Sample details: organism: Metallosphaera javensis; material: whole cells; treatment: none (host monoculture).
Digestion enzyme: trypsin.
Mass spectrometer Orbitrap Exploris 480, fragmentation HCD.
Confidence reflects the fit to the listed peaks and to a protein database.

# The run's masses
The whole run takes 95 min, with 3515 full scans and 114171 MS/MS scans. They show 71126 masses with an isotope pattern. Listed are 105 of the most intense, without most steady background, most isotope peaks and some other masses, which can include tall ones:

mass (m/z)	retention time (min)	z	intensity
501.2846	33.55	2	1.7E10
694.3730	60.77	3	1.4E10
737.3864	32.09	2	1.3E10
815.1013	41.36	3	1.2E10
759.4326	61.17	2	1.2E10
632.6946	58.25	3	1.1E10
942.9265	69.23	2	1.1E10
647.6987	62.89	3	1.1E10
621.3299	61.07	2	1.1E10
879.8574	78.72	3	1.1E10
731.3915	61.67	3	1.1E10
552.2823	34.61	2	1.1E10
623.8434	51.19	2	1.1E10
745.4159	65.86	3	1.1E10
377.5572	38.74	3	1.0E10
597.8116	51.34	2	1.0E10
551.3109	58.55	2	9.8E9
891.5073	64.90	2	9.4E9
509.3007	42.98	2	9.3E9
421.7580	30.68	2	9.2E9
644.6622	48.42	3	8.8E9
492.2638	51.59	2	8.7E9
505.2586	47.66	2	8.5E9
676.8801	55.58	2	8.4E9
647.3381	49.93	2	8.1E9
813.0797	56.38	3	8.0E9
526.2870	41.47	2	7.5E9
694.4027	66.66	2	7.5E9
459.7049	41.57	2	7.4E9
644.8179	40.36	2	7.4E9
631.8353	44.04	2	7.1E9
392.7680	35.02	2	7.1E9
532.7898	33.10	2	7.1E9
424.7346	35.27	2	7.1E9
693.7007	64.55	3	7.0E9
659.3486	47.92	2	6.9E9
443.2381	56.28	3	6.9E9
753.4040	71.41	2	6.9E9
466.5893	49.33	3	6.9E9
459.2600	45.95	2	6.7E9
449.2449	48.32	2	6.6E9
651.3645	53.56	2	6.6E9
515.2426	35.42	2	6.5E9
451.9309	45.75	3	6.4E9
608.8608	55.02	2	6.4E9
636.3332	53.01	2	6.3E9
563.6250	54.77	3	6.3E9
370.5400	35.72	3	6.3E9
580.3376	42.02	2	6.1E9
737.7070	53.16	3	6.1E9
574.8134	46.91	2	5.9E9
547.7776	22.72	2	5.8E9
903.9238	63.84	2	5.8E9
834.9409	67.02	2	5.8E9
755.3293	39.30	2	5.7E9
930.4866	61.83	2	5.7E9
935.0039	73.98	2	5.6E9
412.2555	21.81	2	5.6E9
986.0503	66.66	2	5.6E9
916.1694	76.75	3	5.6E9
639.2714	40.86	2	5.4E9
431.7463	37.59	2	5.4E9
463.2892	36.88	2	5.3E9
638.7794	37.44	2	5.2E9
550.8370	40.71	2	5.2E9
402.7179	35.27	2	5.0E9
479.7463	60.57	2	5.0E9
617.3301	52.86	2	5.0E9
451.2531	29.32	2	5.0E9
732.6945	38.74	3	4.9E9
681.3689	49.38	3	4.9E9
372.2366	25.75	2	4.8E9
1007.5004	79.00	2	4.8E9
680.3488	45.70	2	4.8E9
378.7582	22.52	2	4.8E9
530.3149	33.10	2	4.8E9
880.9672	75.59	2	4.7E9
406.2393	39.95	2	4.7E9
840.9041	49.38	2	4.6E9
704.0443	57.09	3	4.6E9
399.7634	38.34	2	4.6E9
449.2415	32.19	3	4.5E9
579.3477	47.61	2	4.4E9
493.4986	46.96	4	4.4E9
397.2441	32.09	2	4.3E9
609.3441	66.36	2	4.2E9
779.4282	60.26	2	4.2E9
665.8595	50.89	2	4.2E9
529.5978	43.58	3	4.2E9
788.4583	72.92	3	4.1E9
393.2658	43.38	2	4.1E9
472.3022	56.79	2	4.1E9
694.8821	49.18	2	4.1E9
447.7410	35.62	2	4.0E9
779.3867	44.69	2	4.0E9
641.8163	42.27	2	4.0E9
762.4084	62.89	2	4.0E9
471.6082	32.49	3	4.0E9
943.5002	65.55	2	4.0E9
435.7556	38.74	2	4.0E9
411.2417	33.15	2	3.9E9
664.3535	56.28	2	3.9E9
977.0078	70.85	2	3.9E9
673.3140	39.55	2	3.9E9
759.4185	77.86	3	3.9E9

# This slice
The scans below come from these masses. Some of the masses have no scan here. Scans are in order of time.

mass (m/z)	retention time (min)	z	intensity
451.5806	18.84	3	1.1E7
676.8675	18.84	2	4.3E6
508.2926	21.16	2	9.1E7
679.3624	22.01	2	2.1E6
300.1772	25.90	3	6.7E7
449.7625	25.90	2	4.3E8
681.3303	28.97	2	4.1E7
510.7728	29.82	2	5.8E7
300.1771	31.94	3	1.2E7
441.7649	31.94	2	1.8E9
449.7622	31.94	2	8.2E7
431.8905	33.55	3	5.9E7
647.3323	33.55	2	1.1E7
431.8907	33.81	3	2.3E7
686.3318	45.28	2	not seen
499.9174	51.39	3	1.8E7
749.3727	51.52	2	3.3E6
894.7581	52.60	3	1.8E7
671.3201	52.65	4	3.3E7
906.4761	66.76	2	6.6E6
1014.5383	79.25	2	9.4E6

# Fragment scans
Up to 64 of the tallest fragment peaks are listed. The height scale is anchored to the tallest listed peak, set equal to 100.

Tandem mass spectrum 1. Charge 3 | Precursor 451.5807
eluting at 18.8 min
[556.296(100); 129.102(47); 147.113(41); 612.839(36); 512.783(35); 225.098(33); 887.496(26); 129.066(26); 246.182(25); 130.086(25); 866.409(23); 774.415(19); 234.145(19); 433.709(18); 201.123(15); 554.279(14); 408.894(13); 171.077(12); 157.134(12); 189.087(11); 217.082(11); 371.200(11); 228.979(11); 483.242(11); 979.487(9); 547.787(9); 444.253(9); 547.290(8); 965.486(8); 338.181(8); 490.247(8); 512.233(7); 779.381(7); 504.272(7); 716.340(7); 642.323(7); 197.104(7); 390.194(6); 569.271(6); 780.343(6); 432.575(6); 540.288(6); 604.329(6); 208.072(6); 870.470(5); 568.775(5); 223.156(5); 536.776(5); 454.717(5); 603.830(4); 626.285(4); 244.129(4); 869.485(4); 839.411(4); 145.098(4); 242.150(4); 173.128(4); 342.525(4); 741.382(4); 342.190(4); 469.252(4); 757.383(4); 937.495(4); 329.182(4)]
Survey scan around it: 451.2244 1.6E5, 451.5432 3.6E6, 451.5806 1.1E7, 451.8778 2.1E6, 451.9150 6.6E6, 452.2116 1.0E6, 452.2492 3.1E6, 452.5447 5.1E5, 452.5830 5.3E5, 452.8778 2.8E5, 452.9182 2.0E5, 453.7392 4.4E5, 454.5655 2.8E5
Best match: GAISHINREEVK
Match confidence: 0.99
Assignments: b2 129.066 | y1-H2O 129.102 | y1-NH3 130.086 | y1 147.113 | internal IS-CO 173.128 | internal SH-CO 197.104 | internal IS 201.123 | internal SH 225.098 | b3 242.150 | y2 246.182 | b4 329.182 | b7-H2O++ 338.181 | y9+++ 371.200 | y10+++ 408.894 | y11+++ 432.575 | y7++ 444.253 | y4 504.272 | y8++ 512.783 | y9-H2O++ 547.290 | y9-NH3++ 547.787 | b10++ 554.279 | y9++ 556.296 | y10-H2O++ 603.830 | y10-NH3++ 604.329 | y10++ 612.839 | y6-NH3 757.383 | y6 774.415 | y7-H2O 869.485 | y7-NH3 870.470 | y7 887.496

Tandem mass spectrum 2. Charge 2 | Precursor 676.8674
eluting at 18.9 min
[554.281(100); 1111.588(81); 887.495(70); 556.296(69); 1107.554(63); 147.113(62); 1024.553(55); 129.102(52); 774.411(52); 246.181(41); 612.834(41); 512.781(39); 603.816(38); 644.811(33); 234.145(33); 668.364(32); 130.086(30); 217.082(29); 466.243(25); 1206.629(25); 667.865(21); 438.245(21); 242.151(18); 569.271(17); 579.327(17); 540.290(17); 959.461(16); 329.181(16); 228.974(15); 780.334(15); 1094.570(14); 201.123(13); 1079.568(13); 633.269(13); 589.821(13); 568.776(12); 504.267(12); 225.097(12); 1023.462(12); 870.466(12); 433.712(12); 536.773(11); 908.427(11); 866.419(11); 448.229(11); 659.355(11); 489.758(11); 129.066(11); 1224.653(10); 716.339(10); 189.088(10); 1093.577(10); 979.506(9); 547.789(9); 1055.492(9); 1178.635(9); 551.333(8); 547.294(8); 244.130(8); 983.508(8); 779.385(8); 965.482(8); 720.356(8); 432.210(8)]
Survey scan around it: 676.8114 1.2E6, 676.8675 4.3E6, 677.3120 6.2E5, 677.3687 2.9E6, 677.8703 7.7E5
Same neutral mass as scan 1, in a different charge state and at about the same time. Shared peaks include scan 1's y1, y2, y4, y6, y7, y8++, y9++ and y10++.
Best match: GAISHINREEVK
Match confidence: 0.99
Assignments: b2 129.066 | y1-H2O 129.102 | y1-NH3 130.086 | y1 147.113 | internal IS 201.123 | internal SH 225.097 | b3 242.151 | y2 246.181 | b4 329.181 | a5 438.245 | b5-H2O 448.229 | b5 466.243 | b9++ 489.758 | y4 504.267 | y8++ 512.781 | y9-H2O++ 547.294 | y9-NH3++ 547.789 | a6 551.333 | b10++ 554.281 | y9++ 556.296 | b6 579.327 | b11++ 603.816 | y10++ 612.834 | parent-H2O++ 667.865 | parent-H2O++ isotope 668.364 | y6 774.411 | y7-NH3 870.466 | y7 887.495 | y8 1024.553 | y9-H2O 1093.577 | b10 1107.554 | y9 1111.588 | a11 1178.635 | b11 1206.629

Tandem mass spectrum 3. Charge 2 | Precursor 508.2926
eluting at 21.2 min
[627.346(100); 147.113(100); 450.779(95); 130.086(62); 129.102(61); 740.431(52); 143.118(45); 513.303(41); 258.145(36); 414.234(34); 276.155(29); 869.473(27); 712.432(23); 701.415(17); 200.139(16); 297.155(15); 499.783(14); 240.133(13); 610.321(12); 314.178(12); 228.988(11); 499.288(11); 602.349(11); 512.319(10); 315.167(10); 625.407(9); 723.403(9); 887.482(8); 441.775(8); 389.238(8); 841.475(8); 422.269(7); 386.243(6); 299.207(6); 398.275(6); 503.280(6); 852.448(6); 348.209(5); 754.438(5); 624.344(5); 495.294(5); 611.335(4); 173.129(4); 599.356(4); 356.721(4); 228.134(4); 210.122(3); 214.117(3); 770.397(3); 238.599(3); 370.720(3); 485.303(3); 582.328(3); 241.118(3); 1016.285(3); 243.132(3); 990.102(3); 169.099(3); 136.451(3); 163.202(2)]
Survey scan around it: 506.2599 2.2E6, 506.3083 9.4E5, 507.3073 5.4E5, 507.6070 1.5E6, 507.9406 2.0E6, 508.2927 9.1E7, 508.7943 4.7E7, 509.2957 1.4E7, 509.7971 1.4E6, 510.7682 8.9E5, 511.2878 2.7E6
Best match: no peptide assigned

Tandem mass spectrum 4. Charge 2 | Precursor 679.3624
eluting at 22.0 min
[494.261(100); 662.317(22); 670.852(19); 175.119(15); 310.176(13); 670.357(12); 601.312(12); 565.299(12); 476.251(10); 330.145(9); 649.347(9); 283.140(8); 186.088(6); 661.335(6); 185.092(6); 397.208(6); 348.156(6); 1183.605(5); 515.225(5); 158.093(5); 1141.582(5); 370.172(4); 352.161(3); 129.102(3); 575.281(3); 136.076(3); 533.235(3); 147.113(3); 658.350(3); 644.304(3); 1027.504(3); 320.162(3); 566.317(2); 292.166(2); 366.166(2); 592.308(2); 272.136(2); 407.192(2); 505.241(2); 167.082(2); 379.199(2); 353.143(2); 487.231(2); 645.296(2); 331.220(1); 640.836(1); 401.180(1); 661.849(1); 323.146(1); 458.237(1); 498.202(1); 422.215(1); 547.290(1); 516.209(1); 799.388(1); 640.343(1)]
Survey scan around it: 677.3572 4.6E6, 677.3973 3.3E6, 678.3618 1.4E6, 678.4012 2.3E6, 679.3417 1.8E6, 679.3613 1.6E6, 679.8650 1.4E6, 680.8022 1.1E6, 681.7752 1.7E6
Best match: RDEVIGEVERR
Match confidence: 0.99
Assignments: y1-NH3 158.093 | y1 175.119 | b2 272.136 | y2 331.220 | b3 401.180 | b10++ 592.308 | y10++ 601.312 | b6 670.357 | parent-NH3++ 670.852 | b7 799.388 | b9 1027.504 | b10 1183.605

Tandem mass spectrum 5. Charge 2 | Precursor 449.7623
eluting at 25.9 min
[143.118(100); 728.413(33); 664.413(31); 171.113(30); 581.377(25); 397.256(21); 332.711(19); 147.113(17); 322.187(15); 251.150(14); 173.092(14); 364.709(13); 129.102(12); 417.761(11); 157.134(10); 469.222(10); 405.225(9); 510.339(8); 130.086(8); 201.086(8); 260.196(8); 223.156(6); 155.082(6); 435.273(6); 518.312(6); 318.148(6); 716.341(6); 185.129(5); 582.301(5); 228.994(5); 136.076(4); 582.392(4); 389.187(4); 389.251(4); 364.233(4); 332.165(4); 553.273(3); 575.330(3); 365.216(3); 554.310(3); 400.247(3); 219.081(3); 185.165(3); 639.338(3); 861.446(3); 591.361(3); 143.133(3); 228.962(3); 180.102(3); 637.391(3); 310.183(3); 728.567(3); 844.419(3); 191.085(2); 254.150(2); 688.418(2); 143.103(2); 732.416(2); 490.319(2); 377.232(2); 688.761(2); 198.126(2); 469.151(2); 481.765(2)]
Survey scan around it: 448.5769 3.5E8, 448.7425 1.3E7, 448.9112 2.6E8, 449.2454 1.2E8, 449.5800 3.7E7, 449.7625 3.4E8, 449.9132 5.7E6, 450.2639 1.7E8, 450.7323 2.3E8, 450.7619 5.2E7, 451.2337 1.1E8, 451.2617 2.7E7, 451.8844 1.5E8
Best match: GLM[+15.9949]AIHIK
Match confidence: 0.80
Not ruled out: GIM[+15.9949]ALHIK - 0.20
I/L variants: identical fragment masses.
Assignments (first sequence): y1-H2O 129.102 | y1-NH3 130.086 | a2 143.118 | y1 147.113 | internal AI-CO 157.134 | b2 171.113 | internal AI 185.129 | internal M[+15.9949]A-CO 191.085 | internal M[+15.9949]A 219.081 | internal IH-CO 223.156 | internal IH 251.150 | b3-CH4SO 254.150 | y2 260.196 | b3 318.148 | internal AIH 322.187 | internal LM[+15.9949]A 332.165 | y6-CH4SO++ 332.711 | internal IHI 364.233 | y6++ 364.709 | b4 389.187 | y3 397.256 | parent-CH4SO++ 417.761 | internal AIHI 435.273 | internal M[+15.9949]AIH 469.222 | y4 510.339 | b6-CH4SO 575.330 | y5 581.377 | y6-CH4SO 664.413 | b7-CH4SO 688.418 | y6 728.413

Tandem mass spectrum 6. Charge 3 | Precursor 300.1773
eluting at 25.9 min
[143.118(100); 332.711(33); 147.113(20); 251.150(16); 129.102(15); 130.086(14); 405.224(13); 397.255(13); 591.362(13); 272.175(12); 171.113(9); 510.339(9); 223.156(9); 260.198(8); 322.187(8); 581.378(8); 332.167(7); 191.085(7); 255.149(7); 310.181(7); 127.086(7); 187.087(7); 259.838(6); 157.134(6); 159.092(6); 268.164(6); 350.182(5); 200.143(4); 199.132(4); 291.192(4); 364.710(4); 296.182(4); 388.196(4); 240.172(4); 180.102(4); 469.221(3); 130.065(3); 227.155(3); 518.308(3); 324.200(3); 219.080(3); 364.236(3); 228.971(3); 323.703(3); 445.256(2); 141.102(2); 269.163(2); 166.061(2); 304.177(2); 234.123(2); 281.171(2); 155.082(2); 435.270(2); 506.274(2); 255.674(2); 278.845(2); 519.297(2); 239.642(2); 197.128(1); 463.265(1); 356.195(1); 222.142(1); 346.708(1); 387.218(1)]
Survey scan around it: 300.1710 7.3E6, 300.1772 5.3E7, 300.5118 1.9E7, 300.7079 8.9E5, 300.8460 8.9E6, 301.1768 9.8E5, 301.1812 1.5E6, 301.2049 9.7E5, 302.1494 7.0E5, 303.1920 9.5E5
Best match: GLM[+15.9949]AIHIK
Match confidence: 0.80
Not ruled out: GIM[+15.9949]ALHIK - 0.20
I/L variants: identical fragment masses.
Assignments (first sequence): y1-H2O 129.102 | y1-NH3 130.086 | a2 143.118 | y1 147.113 | b2 171.113 | internal M[+15.9949]A-CO 191.085 | y3++ 199.132 | internal M[+15.9949]A 219.080 | internal IH-CO 223.156 | internal IH 251.150 | y4++ 255.674 | y2 260.198 | parent-CH4SO+++ 278.845 | y7+++ 281.171 | y5++ 291.192 | internal AIH 322.187 | y6-CH4SO++ 332.711 | y6-NH3++ 356.195 | internal IHI 364.236 | y6++ 364.710 | y3 397.255 | internal AIHI 435.270 | internal M[+15.9949]AIH 469.221 | y4 510.339 | y5 581.378

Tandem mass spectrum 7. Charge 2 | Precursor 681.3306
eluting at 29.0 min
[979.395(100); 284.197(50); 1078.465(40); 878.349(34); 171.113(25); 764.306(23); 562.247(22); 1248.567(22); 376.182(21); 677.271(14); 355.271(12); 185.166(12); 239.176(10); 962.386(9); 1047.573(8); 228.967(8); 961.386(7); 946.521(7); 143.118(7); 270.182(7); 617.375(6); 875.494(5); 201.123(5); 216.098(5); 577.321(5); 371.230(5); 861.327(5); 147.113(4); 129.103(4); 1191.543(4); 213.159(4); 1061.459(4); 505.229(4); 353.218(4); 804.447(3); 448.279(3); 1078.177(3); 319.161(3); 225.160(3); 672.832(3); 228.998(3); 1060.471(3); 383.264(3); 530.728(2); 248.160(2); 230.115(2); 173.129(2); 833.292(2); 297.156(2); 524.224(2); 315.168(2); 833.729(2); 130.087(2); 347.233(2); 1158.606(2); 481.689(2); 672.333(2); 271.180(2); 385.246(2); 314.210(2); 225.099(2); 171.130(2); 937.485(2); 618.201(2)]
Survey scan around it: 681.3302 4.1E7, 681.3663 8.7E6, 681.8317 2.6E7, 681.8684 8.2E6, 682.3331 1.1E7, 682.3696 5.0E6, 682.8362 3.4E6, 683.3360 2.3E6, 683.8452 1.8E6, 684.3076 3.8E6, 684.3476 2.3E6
Best match: LGLVTNSDGEGGDK
Match confidence: 0.99
Assignments: y1-H2O 129.103 | y1-NH3 130.087 | a2 143.118 | y1 147.113 | b2 171.113 | internal VT-CO 173.129 | internal LV-CO 185.166 | internal VT 201.123 | internal LV 213.159 | internal TN 216.098 | internal GLV 270.182 | b3 284.197 | internal LVT 314.210 | y3 319.161 | a4 355.271 | internal GLVT 371.230 | y4 376.182 | b4 383.264 | y10-NH3++ 481.689 | y5 505.229 | y11-H2O++ 530.728 | y6 562.247 | y7 677.271 | y8 764.306 | y9-NH3 861.327 | y9 878.349 | y10-H2O 961.386 | y10-H2O isotope 962.386 | y10 979.395 | y11 1078.465 | y12 1191.543 | y13 1248.567
Likely also present: VSQTAANIETVTK (2+), giving y2 248.160 | b3 315.168 | y4 448.279 | y5 577.321 | b7 672.333 | y7 804.447 | y9 946.521 | y10 1047.573

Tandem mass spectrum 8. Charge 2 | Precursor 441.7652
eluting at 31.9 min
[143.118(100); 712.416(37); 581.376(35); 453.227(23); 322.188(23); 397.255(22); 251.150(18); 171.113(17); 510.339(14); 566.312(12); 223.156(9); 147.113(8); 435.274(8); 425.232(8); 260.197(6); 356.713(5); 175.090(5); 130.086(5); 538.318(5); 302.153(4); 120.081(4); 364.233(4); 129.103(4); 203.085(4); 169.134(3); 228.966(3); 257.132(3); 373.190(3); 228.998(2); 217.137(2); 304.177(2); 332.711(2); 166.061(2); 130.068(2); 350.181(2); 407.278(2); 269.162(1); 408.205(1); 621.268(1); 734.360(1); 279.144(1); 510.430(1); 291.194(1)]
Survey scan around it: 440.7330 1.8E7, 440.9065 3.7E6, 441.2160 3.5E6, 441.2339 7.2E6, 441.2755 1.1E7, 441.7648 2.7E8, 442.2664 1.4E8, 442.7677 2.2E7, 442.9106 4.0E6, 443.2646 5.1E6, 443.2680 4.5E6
Best match: GLMAIHIK
Match confidence: 0.80
Not ruled out: GIMALHIK - 0.20
I/L variants: identical fragment masses.
Assignments (first sequence): y1-H2O 129.103 | y1-NH3 130.086 | a2 143.118 | y1 147.113 | b2 171.113 | internal MA-CO 175.090 | internal MA 203.085 | internal IH-CO 223.156 | internal IH 251.150 | y2 260.197 | y5++ 291.194 | b3 302.153 | internal AIH 322.188 | y6++ 356.713 | internal IHI 364.233 | b4 373.190 | y3 397.255 | internal AIHI 435.274 | internal MAIH 453.227 | y4 510.339 | y5 581.376 | y6 712.416

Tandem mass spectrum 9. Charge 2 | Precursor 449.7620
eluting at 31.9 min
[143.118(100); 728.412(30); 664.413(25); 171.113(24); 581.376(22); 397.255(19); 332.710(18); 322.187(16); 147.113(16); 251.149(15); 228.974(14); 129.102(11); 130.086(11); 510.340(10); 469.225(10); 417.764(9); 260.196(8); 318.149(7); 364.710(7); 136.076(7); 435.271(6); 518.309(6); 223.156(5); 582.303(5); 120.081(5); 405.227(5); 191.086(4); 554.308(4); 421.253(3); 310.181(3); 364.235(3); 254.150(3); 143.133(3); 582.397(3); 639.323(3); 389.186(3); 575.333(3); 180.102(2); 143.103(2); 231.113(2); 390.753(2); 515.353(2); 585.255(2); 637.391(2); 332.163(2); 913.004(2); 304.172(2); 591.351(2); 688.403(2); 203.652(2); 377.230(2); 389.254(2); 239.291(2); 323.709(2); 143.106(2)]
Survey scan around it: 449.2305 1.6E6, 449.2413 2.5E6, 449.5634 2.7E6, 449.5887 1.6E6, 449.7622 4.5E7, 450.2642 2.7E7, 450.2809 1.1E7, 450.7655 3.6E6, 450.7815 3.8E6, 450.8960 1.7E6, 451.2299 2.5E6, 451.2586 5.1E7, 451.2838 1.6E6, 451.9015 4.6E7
Best match: GLM[+15.9949]AIHIK
Match confidence: 0.80
Not ruled out: GIM[+15.9949]ALHIK - 0.20
I/L variants: identical fragment masses.
Assignments (first sequence): y1-H2O 129.102 | y1-NH3 130.086 | a2 143.118 | y1 147.113 | b2 171.113 | internal IH-CO 223.156 | internal IH 251.149 | b3-CH4SO 254.150 | y2 260.196 | b3 318.149 | internal AIH 322.187 | internal LM[+15.9949]A 332.163 | y6-CH4SO++ 332.710 | internal IHI 364.235 | y6++ 364.710 | b4 389.186 | y7-CH4SO++ 389.254 | y3 397.255 | parent-CH4SO++ 417.764 | y7++ 421.253 | internal AIHI 435.271 | internal M[+15.9949]AIH 469.225 | y4 510.340 | b6-CH4SO 575.333 | y5 581.376 | b6 639.323 | y6-CH4SO 664.413 | y6 728.412

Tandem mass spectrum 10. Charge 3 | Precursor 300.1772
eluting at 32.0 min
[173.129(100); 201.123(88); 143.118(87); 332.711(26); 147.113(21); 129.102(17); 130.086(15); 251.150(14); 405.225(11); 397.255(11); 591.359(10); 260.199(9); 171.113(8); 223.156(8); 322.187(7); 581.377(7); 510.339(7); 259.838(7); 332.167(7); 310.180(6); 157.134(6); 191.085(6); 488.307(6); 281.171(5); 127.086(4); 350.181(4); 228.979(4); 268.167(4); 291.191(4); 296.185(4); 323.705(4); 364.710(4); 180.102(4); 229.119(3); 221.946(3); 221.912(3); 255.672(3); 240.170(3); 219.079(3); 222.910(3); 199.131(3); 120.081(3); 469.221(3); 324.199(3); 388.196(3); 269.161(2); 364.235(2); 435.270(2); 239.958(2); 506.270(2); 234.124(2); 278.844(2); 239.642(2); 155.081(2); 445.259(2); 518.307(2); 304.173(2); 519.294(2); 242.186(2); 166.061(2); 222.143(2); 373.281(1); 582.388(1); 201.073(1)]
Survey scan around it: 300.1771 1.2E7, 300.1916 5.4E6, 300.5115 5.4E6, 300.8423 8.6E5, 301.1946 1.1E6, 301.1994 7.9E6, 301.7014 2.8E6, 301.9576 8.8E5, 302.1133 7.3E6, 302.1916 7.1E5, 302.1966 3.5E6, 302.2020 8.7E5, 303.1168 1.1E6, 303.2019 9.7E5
Best match: GLM[+15.9949]AIHIK
Match confidence: 0.80
Not ruled out: GIM[+15.9949]ALHIK - 0.20
I/L variants: identical fragment masses.
Assignments (first sequence): y1-H2O 129.102 | y1-NH3 130.086 | a2 143.118 | y1 147.113 | b2 171.113 | y3++ 199.131 | y2-H2O 242.186 | y4++ 255.672 | y2 260.199 | parent-CH4SO+++ 278.844 | y7+++ 281.171 | y5++ 291.191 | internal AIH 322.187 | y6-CH4SO++ 332.711 | internal IHI 364.235 | y6++ 364.710 | y3 397.255 | internal AIHI 435.270 | internal M[+15.9949]AIH 469.221 | y4 510.339 | y5 581.377

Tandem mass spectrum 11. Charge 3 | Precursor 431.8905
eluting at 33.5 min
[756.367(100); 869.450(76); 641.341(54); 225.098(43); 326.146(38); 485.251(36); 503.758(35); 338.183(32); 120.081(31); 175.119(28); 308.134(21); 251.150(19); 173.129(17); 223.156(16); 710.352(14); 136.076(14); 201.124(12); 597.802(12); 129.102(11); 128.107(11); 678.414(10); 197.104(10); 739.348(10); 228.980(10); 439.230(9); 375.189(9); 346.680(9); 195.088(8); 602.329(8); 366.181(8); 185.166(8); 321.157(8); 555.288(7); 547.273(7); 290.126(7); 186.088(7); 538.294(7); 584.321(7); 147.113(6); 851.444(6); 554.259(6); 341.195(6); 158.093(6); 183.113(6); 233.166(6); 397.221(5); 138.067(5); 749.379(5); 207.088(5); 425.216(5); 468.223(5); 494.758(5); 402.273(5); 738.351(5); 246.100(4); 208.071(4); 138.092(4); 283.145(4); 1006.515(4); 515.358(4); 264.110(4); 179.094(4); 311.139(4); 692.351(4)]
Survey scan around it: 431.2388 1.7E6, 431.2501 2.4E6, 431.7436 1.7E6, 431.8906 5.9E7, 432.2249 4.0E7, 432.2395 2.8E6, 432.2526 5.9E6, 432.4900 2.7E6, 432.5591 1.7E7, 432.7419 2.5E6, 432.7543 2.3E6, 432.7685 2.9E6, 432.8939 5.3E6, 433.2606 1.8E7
Best match: VTSHLN[+0.9840]GVFYR
Match confidence: 0.99
Assignments: imm(F) 120.081 | imm(Y) 136.076 | y1-NH3 158.093 | a2 173.129 | y1 175.119 | b2-H2O 183.113 | internal SH-CO 197.104 | b2 201.124 | internal SH-H2O 207.088 | internal HL-CO 223.156 | internal SH 225.098 | internal HL 251.150 | internal FY-CO 283.145 | internal TSH-H2O 308.134 | internal FY 311.139 | y2-NH3 321.157 | internal TSH 326.146 | y2 338.183 | internal HLN[+0.9840] 366.181 | a4 397.221 | b4 425.216 | internal TSHL 439.230 | y3-NH3 468.223 | y3 485.251 | y8++ 503.758 | b5 538.294 | y9++ 547.273 | y4 584.321 | y10++ 597.802 | y5 641.341 | b7 710.352 | y6-NH3 739.348 | y6 756.367 | y7 869.450 | y8 1006.515

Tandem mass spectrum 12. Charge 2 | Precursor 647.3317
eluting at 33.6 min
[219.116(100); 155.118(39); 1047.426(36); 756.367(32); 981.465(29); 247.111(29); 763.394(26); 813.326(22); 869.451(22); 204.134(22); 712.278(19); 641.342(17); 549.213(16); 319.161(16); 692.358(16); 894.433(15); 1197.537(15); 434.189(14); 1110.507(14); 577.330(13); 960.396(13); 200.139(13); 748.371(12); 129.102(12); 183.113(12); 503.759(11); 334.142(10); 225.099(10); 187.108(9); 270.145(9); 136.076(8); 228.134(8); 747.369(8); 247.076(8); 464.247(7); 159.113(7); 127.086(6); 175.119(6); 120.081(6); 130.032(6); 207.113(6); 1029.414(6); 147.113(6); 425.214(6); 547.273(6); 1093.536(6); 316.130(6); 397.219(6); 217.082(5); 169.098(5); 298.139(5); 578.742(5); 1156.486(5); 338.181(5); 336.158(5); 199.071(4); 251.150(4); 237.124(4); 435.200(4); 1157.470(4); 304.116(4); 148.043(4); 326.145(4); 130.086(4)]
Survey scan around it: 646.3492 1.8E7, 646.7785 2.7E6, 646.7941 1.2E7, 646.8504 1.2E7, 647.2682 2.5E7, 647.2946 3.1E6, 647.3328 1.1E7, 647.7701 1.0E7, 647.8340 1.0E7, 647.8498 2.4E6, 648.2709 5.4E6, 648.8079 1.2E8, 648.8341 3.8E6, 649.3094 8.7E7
Same neutral mass as scan 11, at another charge and at about the same time. Shared peaks include that scan's b4, y1, y2, y5, y6, y7, y8++ and y9++.
Best match: VTSHLN[+0.9840]GVFYR
Match confidence: 0.99
Assignments: imm(F) 120.081 | imm(Y) 136.076 | y1 175.119 | b2-H2O 183.113 | b3-H2O 270.145 | y2 338.181 | a4 397.219 | b4 425.214 | y8++ 503.759 | y9++ 547.273 | y5 641.342 | y6 756.367 | y7 869.451 | y9 1093.536

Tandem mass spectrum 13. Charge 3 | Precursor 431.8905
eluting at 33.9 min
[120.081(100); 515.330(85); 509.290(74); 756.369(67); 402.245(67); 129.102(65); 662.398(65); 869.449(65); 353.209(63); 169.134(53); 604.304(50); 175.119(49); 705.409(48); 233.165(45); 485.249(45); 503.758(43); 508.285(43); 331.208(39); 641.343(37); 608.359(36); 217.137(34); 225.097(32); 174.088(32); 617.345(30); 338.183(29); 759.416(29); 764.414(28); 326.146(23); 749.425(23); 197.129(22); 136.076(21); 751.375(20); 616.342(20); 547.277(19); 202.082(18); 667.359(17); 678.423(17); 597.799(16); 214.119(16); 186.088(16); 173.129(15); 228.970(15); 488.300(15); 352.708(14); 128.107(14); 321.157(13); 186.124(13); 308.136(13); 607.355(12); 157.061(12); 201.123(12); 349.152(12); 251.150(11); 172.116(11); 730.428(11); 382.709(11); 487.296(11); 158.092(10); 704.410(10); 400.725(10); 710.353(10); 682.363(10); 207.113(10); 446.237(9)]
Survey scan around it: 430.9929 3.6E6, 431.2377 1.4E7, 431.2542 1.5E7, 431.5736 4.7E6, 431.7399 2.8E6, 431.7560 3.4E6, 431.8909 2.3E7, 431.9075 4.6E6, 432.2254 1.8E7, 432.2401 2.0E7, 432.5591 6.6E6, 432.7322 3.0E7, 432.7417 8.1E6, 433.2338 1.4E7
The same precursor as scan 11 and at about the same time. Recurring here: that scan's y2, y3, y5, y6, y7, y8++, y9++ and y10++.
Best match: VTSHLN[+0.9840]GVFYR
Match confidence: 0.99
Assignments: imm(F) 120.081 | imm(Y) 136.076 | y1-NH3 158.092 | a2 173.129 | y1 175.119 | b2 201.123 | internal TSH-H2O 308.136 | y2-NH3 321.157 | internal TSH 326.146 | y2 338.183 | y3 485.249 | y8++ 503.758 | y9++ 547.277 | y10++ 597.799 | y5 641.343 | b7 710.353 | y6 756.369 | y7 869.449

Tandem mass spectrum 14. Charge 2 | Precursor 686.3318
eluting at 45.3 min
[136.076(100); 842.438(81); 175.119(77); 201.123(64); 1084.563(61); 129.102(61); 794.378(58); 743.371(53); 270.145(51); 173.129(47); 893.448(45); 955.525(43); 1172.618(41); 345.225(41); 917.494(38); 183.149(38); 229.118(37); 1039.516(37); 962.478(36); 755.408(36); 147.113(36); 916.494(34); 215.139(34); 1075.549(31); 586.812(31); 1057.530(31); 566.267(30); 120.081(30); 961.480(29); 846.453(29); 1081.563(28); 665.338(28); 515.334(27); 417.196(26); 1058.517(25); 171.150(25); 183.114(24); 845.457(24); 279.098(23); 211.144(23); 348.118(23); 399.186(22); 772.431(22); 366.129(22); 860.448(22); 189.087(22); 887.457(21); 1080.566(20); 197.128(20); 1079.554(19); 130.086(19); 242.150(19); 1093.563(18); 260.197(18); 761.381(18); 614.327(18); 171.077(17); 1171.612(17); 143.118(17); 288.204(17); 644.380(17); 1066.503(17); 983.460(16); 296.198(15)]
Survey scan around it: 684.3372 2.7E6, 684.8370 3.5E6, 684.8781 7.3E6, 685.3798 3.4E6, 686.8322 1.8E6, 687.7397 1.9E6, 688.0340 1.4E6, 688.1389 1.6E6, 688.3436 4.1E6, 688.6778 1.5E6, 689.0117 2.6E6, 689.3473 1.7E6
Best match: YDSLVEVYGGNR
Match confidence: 0.99
Assignments: imm(Y) 136.076 | y1 175.119 | b2 279.098 | b3-H2O 348.118 | b3 366.129 | y5 566.267 | y6 665.338 | y7 794.378 | y8 893.448 | y10-H2O 1075.549 | y10 1093.563

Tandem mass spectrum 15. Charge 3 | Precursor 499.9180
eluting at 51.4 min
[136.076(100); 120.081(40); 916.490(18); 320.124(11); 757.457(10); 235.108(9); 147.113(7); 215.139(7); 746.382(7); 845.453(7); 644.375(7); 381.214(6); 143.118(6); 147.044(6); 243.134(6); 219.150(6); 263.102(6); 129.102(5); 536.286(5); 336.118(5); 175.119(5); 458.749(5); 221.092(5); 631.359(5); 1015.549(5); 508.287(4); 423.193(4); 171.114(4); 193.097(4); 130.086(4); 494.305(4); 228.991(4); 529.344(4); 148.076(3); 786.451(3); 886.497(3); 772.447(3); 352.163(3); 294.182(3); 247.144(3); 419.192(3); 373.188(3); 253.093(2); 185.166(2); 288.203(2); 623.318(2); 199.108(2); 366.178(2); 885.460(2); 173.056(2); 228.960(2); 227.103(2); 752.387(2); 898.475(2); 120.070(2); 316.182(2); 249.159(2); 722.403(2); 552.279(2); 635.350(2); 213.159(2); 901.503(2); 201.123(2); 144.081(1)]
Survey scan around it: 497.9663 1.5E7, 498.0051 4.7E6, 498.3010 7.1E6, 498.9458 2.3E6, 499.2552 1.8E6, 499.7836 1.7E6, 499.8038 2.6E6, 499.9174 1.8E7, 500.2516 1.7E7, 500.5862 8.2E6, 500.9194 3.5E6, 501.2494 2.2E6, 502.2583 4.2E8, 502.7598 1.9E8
Best match: not identified

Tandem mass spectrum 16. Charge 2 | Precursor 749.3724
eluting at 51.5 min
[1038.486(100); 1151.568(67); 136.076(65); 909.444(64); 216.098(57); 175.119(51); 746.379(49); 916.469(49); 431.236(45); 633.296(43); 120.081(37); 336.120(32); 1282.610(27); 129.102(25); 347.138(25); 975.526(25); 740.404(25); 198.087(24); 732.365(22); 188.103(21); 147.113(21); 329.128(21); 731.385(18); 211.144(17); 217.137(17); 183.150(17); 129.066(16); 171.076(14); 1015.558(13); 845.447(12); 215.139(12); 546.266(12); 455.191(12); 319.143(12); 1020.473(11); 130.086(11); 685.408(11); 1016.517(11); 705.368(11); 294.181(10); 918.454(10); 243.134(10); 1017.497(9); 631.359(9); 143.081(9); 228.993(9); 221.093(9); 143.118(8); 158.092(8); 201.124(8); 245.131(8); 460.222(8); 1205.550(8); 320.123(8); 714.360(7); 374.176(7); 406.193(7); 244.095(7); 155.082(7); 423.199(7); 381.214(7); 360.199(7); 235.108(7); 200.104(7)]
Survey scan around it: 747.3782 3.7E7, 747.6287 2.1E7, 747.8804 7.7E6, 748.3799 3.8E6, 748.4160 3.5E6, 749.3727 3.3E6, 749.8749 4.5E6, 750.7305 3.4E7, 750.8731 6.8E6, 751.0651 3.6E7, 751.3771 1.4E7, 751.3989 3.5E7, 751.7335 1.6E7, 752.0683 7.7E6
Best match: no reliable match

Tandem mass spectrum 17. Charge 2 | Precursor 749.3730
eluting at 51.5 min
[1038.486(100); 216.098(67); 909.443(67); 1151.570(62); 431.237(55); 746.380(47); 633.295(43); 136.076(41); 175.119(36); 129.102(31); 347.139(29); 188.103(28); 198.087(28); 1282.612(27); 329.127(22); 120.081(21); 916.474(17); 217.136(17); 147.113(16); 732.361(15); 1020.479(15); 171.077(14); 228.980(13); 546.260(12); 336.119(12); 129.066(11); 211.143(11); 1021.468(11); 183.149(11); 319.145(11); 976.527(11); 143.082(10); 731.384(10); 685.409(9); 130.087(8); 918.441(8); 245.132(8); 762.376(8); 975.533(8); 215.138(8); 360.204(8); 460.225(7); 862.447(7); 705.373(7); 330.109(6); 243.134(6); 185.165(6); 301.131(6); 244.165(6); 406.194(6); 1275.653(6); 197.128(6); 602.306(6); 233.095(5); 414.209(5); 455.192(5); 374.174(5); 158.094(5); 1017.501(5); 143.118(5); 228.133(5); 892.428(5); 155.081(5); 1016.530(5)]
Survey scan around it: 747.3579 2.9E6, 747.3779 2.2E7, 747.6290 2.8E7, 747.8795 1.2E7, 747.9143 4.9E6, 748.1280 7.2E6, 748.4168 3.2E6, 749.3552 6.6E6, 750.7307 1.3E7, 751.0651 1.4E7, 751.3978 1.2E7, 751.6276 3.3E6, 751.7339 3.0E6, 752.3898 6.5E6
Best match: unassigned

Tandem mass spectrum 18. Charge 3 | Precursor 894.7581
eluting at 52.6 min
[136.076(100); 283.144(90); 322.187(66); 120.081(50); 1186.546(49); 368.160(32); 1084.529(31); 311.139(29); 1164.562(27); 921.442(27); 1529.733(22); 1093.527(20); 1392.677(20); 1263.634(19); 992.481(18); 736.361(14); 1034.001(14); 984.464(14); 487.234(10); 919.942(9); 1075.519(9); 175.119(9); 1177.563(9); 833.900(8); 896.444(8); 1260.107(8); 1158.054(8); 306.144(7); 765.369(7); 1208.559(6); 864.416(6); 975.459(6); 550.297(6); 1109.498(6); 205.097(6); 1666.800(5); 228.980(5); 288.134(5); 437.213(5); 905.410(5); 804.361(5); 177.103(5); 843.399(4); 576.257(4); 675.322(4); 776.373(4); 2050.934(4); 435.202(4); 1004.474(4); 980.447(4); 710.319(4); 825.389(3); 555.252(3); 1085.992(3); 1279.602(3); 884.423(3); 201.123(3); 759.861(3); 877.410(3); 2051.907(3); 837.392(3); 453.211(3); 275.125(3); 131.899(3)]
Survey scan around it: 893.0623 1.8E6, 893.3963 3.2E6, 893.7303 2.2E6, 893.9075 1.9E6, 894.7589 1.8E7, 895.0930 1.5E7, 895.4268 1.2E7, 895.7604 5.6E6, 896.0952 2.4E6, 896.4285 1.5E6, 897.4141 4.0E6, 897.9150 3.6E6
Best match: no peptide assigned

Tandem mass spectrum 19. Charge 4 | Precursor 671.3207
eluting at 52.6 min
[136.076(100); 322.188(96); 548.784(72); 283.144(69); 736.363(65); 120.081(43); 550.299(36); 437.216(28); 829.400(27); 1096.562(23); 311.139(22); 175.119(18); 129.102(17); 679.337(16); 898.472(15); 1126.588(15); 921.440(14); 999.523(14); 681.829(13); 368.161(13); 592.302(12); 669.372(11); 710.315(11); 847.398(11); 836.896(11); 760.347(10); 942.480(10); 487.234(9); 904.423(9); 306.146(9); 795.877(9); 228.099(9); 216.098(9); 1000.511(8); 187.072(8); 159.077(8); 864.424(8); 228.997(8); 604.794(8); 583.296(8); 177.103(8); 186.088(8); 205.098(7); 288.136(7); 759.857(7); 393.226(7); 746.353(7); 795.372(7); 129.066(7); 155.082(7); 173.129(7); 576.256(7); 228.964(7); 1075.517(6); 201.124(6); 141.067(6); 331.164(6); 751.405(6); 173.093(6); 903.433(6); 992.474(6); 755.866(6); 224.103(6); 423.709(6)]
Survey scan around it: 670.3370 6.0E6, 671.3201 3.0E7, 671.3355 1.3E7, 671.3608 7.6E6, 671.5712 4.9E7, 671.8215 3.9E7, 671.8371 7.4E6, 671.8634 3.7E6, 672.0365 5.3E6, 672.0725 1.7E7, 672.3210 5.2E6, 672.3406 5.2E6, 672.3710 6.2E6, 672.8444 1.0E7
Best match: YFGFTIEAAH[+15.9949]HEVATAGQGEIDFR
Match confidence: 0.35
Not ruled out: YFGFTIEAAHH[+15.9949]EVATAGQGEIDFR - 0.35
Positional isomers that this scan does not fully resolve.
Assignments (first sequence): imm(F) 120.081 | internal AG 129.066 | imm(Y) 136.076 | internal AT-H2O 155.082 | internal GE-CO 159.077 | internal AT 173.093 | y1 175.119 | internal FG-CO 177.103 | internal GQ 186.088 | internal GE 187.072 | internal FG 205.098 | a2 283.144 | internal GFT-H2O 288.136 | internal GFT 306.146 | b2 311.139 | y2 322.188 | y5-H2O++ 331.164 | b3 368.161 | y7-H2O++ 423.709 | y3 437.216 | y4 550.299 | y5 679.337 | b12++ 710.315 | y6 736.363 | b13++ 759.857 | b14++ 795.372 | b14++ isotope 795.877 | b15-H2O++ 836.896 | y7-NH3 847.398 | y7 864.424 | y8-H2O 903.433 | y8-NH3 904.423 | y8 921.440 | y9 992.474 | y10-H2O 1075.517

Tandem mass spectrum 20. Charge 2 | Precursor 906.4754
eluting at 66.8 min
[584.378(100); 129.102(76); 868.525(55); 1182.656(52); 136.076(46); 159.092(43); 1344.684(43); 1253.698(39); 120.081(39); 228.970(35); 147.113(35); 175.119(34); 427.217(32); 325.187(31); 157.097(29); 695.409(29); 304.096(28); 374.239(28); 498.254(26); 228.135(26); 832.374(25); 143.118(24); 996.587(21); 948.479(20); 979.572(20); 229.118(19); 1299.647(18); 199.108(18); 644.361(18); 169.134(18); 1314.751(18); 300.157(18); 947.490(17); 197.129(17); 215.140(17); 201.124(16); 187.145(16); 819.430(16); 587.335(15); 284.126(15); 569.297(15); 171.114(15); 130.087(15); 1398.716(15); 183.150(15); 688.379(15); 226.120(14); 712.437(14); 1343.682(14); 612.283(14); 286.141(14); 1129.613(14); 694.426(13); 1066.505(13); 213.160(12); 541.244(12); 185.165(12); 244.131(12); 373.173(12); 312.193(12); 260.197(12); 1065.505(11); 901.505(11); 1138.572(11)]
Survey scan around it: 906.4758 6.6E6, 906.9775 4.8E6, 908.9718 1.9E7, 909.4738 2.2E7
Best match: GVESWAWQGVQPINLK
Match confidence: 0.99
Assignments: a2 129.102 | y1-NH3 130.087 | y1 147.113 | b2 157.097 | imm(W) 159.092 | internal VE-CO 201.124 | internal QP 226.120 | internal VQ 228.135 | internal VE 229.118 | y2 260.197 | b3 286.141 | internal VQP 325.187 | b4 373.173 | y3 374.239 | b5-H2O 541.244 | y5 584.378 | b6-H2O 612.283 | y6-NH3 695.409 | y6 712.437 | y14-H2O++ 819.430 | y8 868.525 | y9 996.587 | y10 1182.656 | y11 1253.698

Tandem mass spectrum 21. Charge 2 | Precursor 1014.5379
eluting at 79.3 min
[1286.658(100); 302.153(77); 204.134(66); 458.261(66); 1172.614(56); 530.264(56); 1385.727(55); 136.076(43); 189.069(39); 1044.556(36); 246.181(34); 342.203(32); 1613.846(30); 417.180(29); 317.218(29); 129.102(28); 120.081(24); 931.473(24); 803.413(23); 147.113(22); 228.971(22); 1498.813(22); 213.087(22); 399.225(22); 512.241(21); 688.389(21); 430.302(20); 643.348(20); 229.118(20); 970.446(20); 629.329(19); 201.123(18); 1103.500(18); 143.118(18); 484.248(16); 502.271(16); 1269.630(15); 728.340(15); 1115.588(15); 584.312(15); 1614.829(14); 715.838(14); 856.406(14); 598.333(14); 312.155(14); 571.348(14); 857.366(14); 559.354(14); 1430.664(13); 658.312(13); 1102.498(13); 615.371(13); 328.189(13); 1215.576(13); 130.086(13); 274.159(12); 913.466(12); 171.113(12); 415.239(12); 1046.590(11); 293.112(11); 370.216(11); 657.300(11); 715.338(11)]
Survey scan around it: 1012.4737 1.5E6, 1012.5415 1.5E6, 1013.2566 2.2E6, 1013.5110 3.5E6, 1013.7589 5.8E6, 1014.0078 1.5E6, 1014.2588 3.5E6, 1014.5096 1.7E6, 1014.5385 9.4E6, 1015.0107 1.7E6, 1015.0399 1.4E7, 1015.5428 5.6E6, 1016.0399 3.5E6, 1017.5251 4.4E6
Best match: MGILDLVNGALQDEELIGK
Match confidence: 0.99
Assignments: y1-H2O 129.102 | y1-NH3 130.086 | internal GI-CO 143.118 | y1 147.113 | internal GI 171.113 | b2 189.069 | internal LD-CO 201.123 | y2 204.134 | internal LD 229.118 | a3 274.159 | b3 302.153 | y3 317.218 | internal DLV 328.189 | internal ILD 342.203 | internal GILD 399.225 | b4 415.239 | y4 430.302 | a5 502.271 | b5 530.264 | b6 643.348 | y6 688.389 | y7 803.413 | y8 931.473 | y9 1044.556 | y10 1115.588 | y11 1172.614 | y12-NH3 1269.630 | y12 1286.658 | y13 1385.727 | y14 1498.813 | y15 1613.846

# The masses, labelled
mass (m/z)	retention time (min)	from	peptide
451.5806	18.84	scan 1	GAISHINREEVK
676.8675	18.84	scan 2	GAISHINREEVK
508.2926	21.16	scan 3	unassigned
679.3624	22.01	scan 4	RDEVIGEVERR
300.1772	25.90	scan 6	GLM[+15.9949]AIHIK (I or L uncertain)
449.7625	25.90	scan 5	GLM[+15.9949]AIHIK (I or L uncertain)
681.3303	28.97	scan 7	LGLVTNSDGEGGDK
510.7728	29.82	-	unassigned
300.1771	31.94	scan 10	GLM[+15.9949]AIHIK (I or L uncertain)
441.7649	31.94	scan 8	GLMAIHIK (I or L uncertain)
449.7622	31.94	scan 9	GLM[+15.9949]AIHIK (I or L uncertain)
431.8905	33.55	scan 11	VTSHLN[+0.9840]GVFYR
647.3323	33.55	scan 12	VTSHLN[+0.9840]GVFYR
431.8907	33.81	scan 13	VTSHLN[+0.9840]GVFYR
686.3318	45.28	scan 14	YDSLVEVYGGNR
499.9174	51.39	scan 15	unassigned
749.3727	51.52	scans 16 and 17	unassigned
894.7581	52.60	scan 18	unassigned
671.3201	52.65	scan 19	YFGFTIEAAH[+15.9949]HEVATAGQGEIDFR (only a guess)
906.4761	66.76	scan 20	GVESWAWQGVQPINLK
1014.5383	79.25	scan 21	MGILDLVNGALQDEELIGK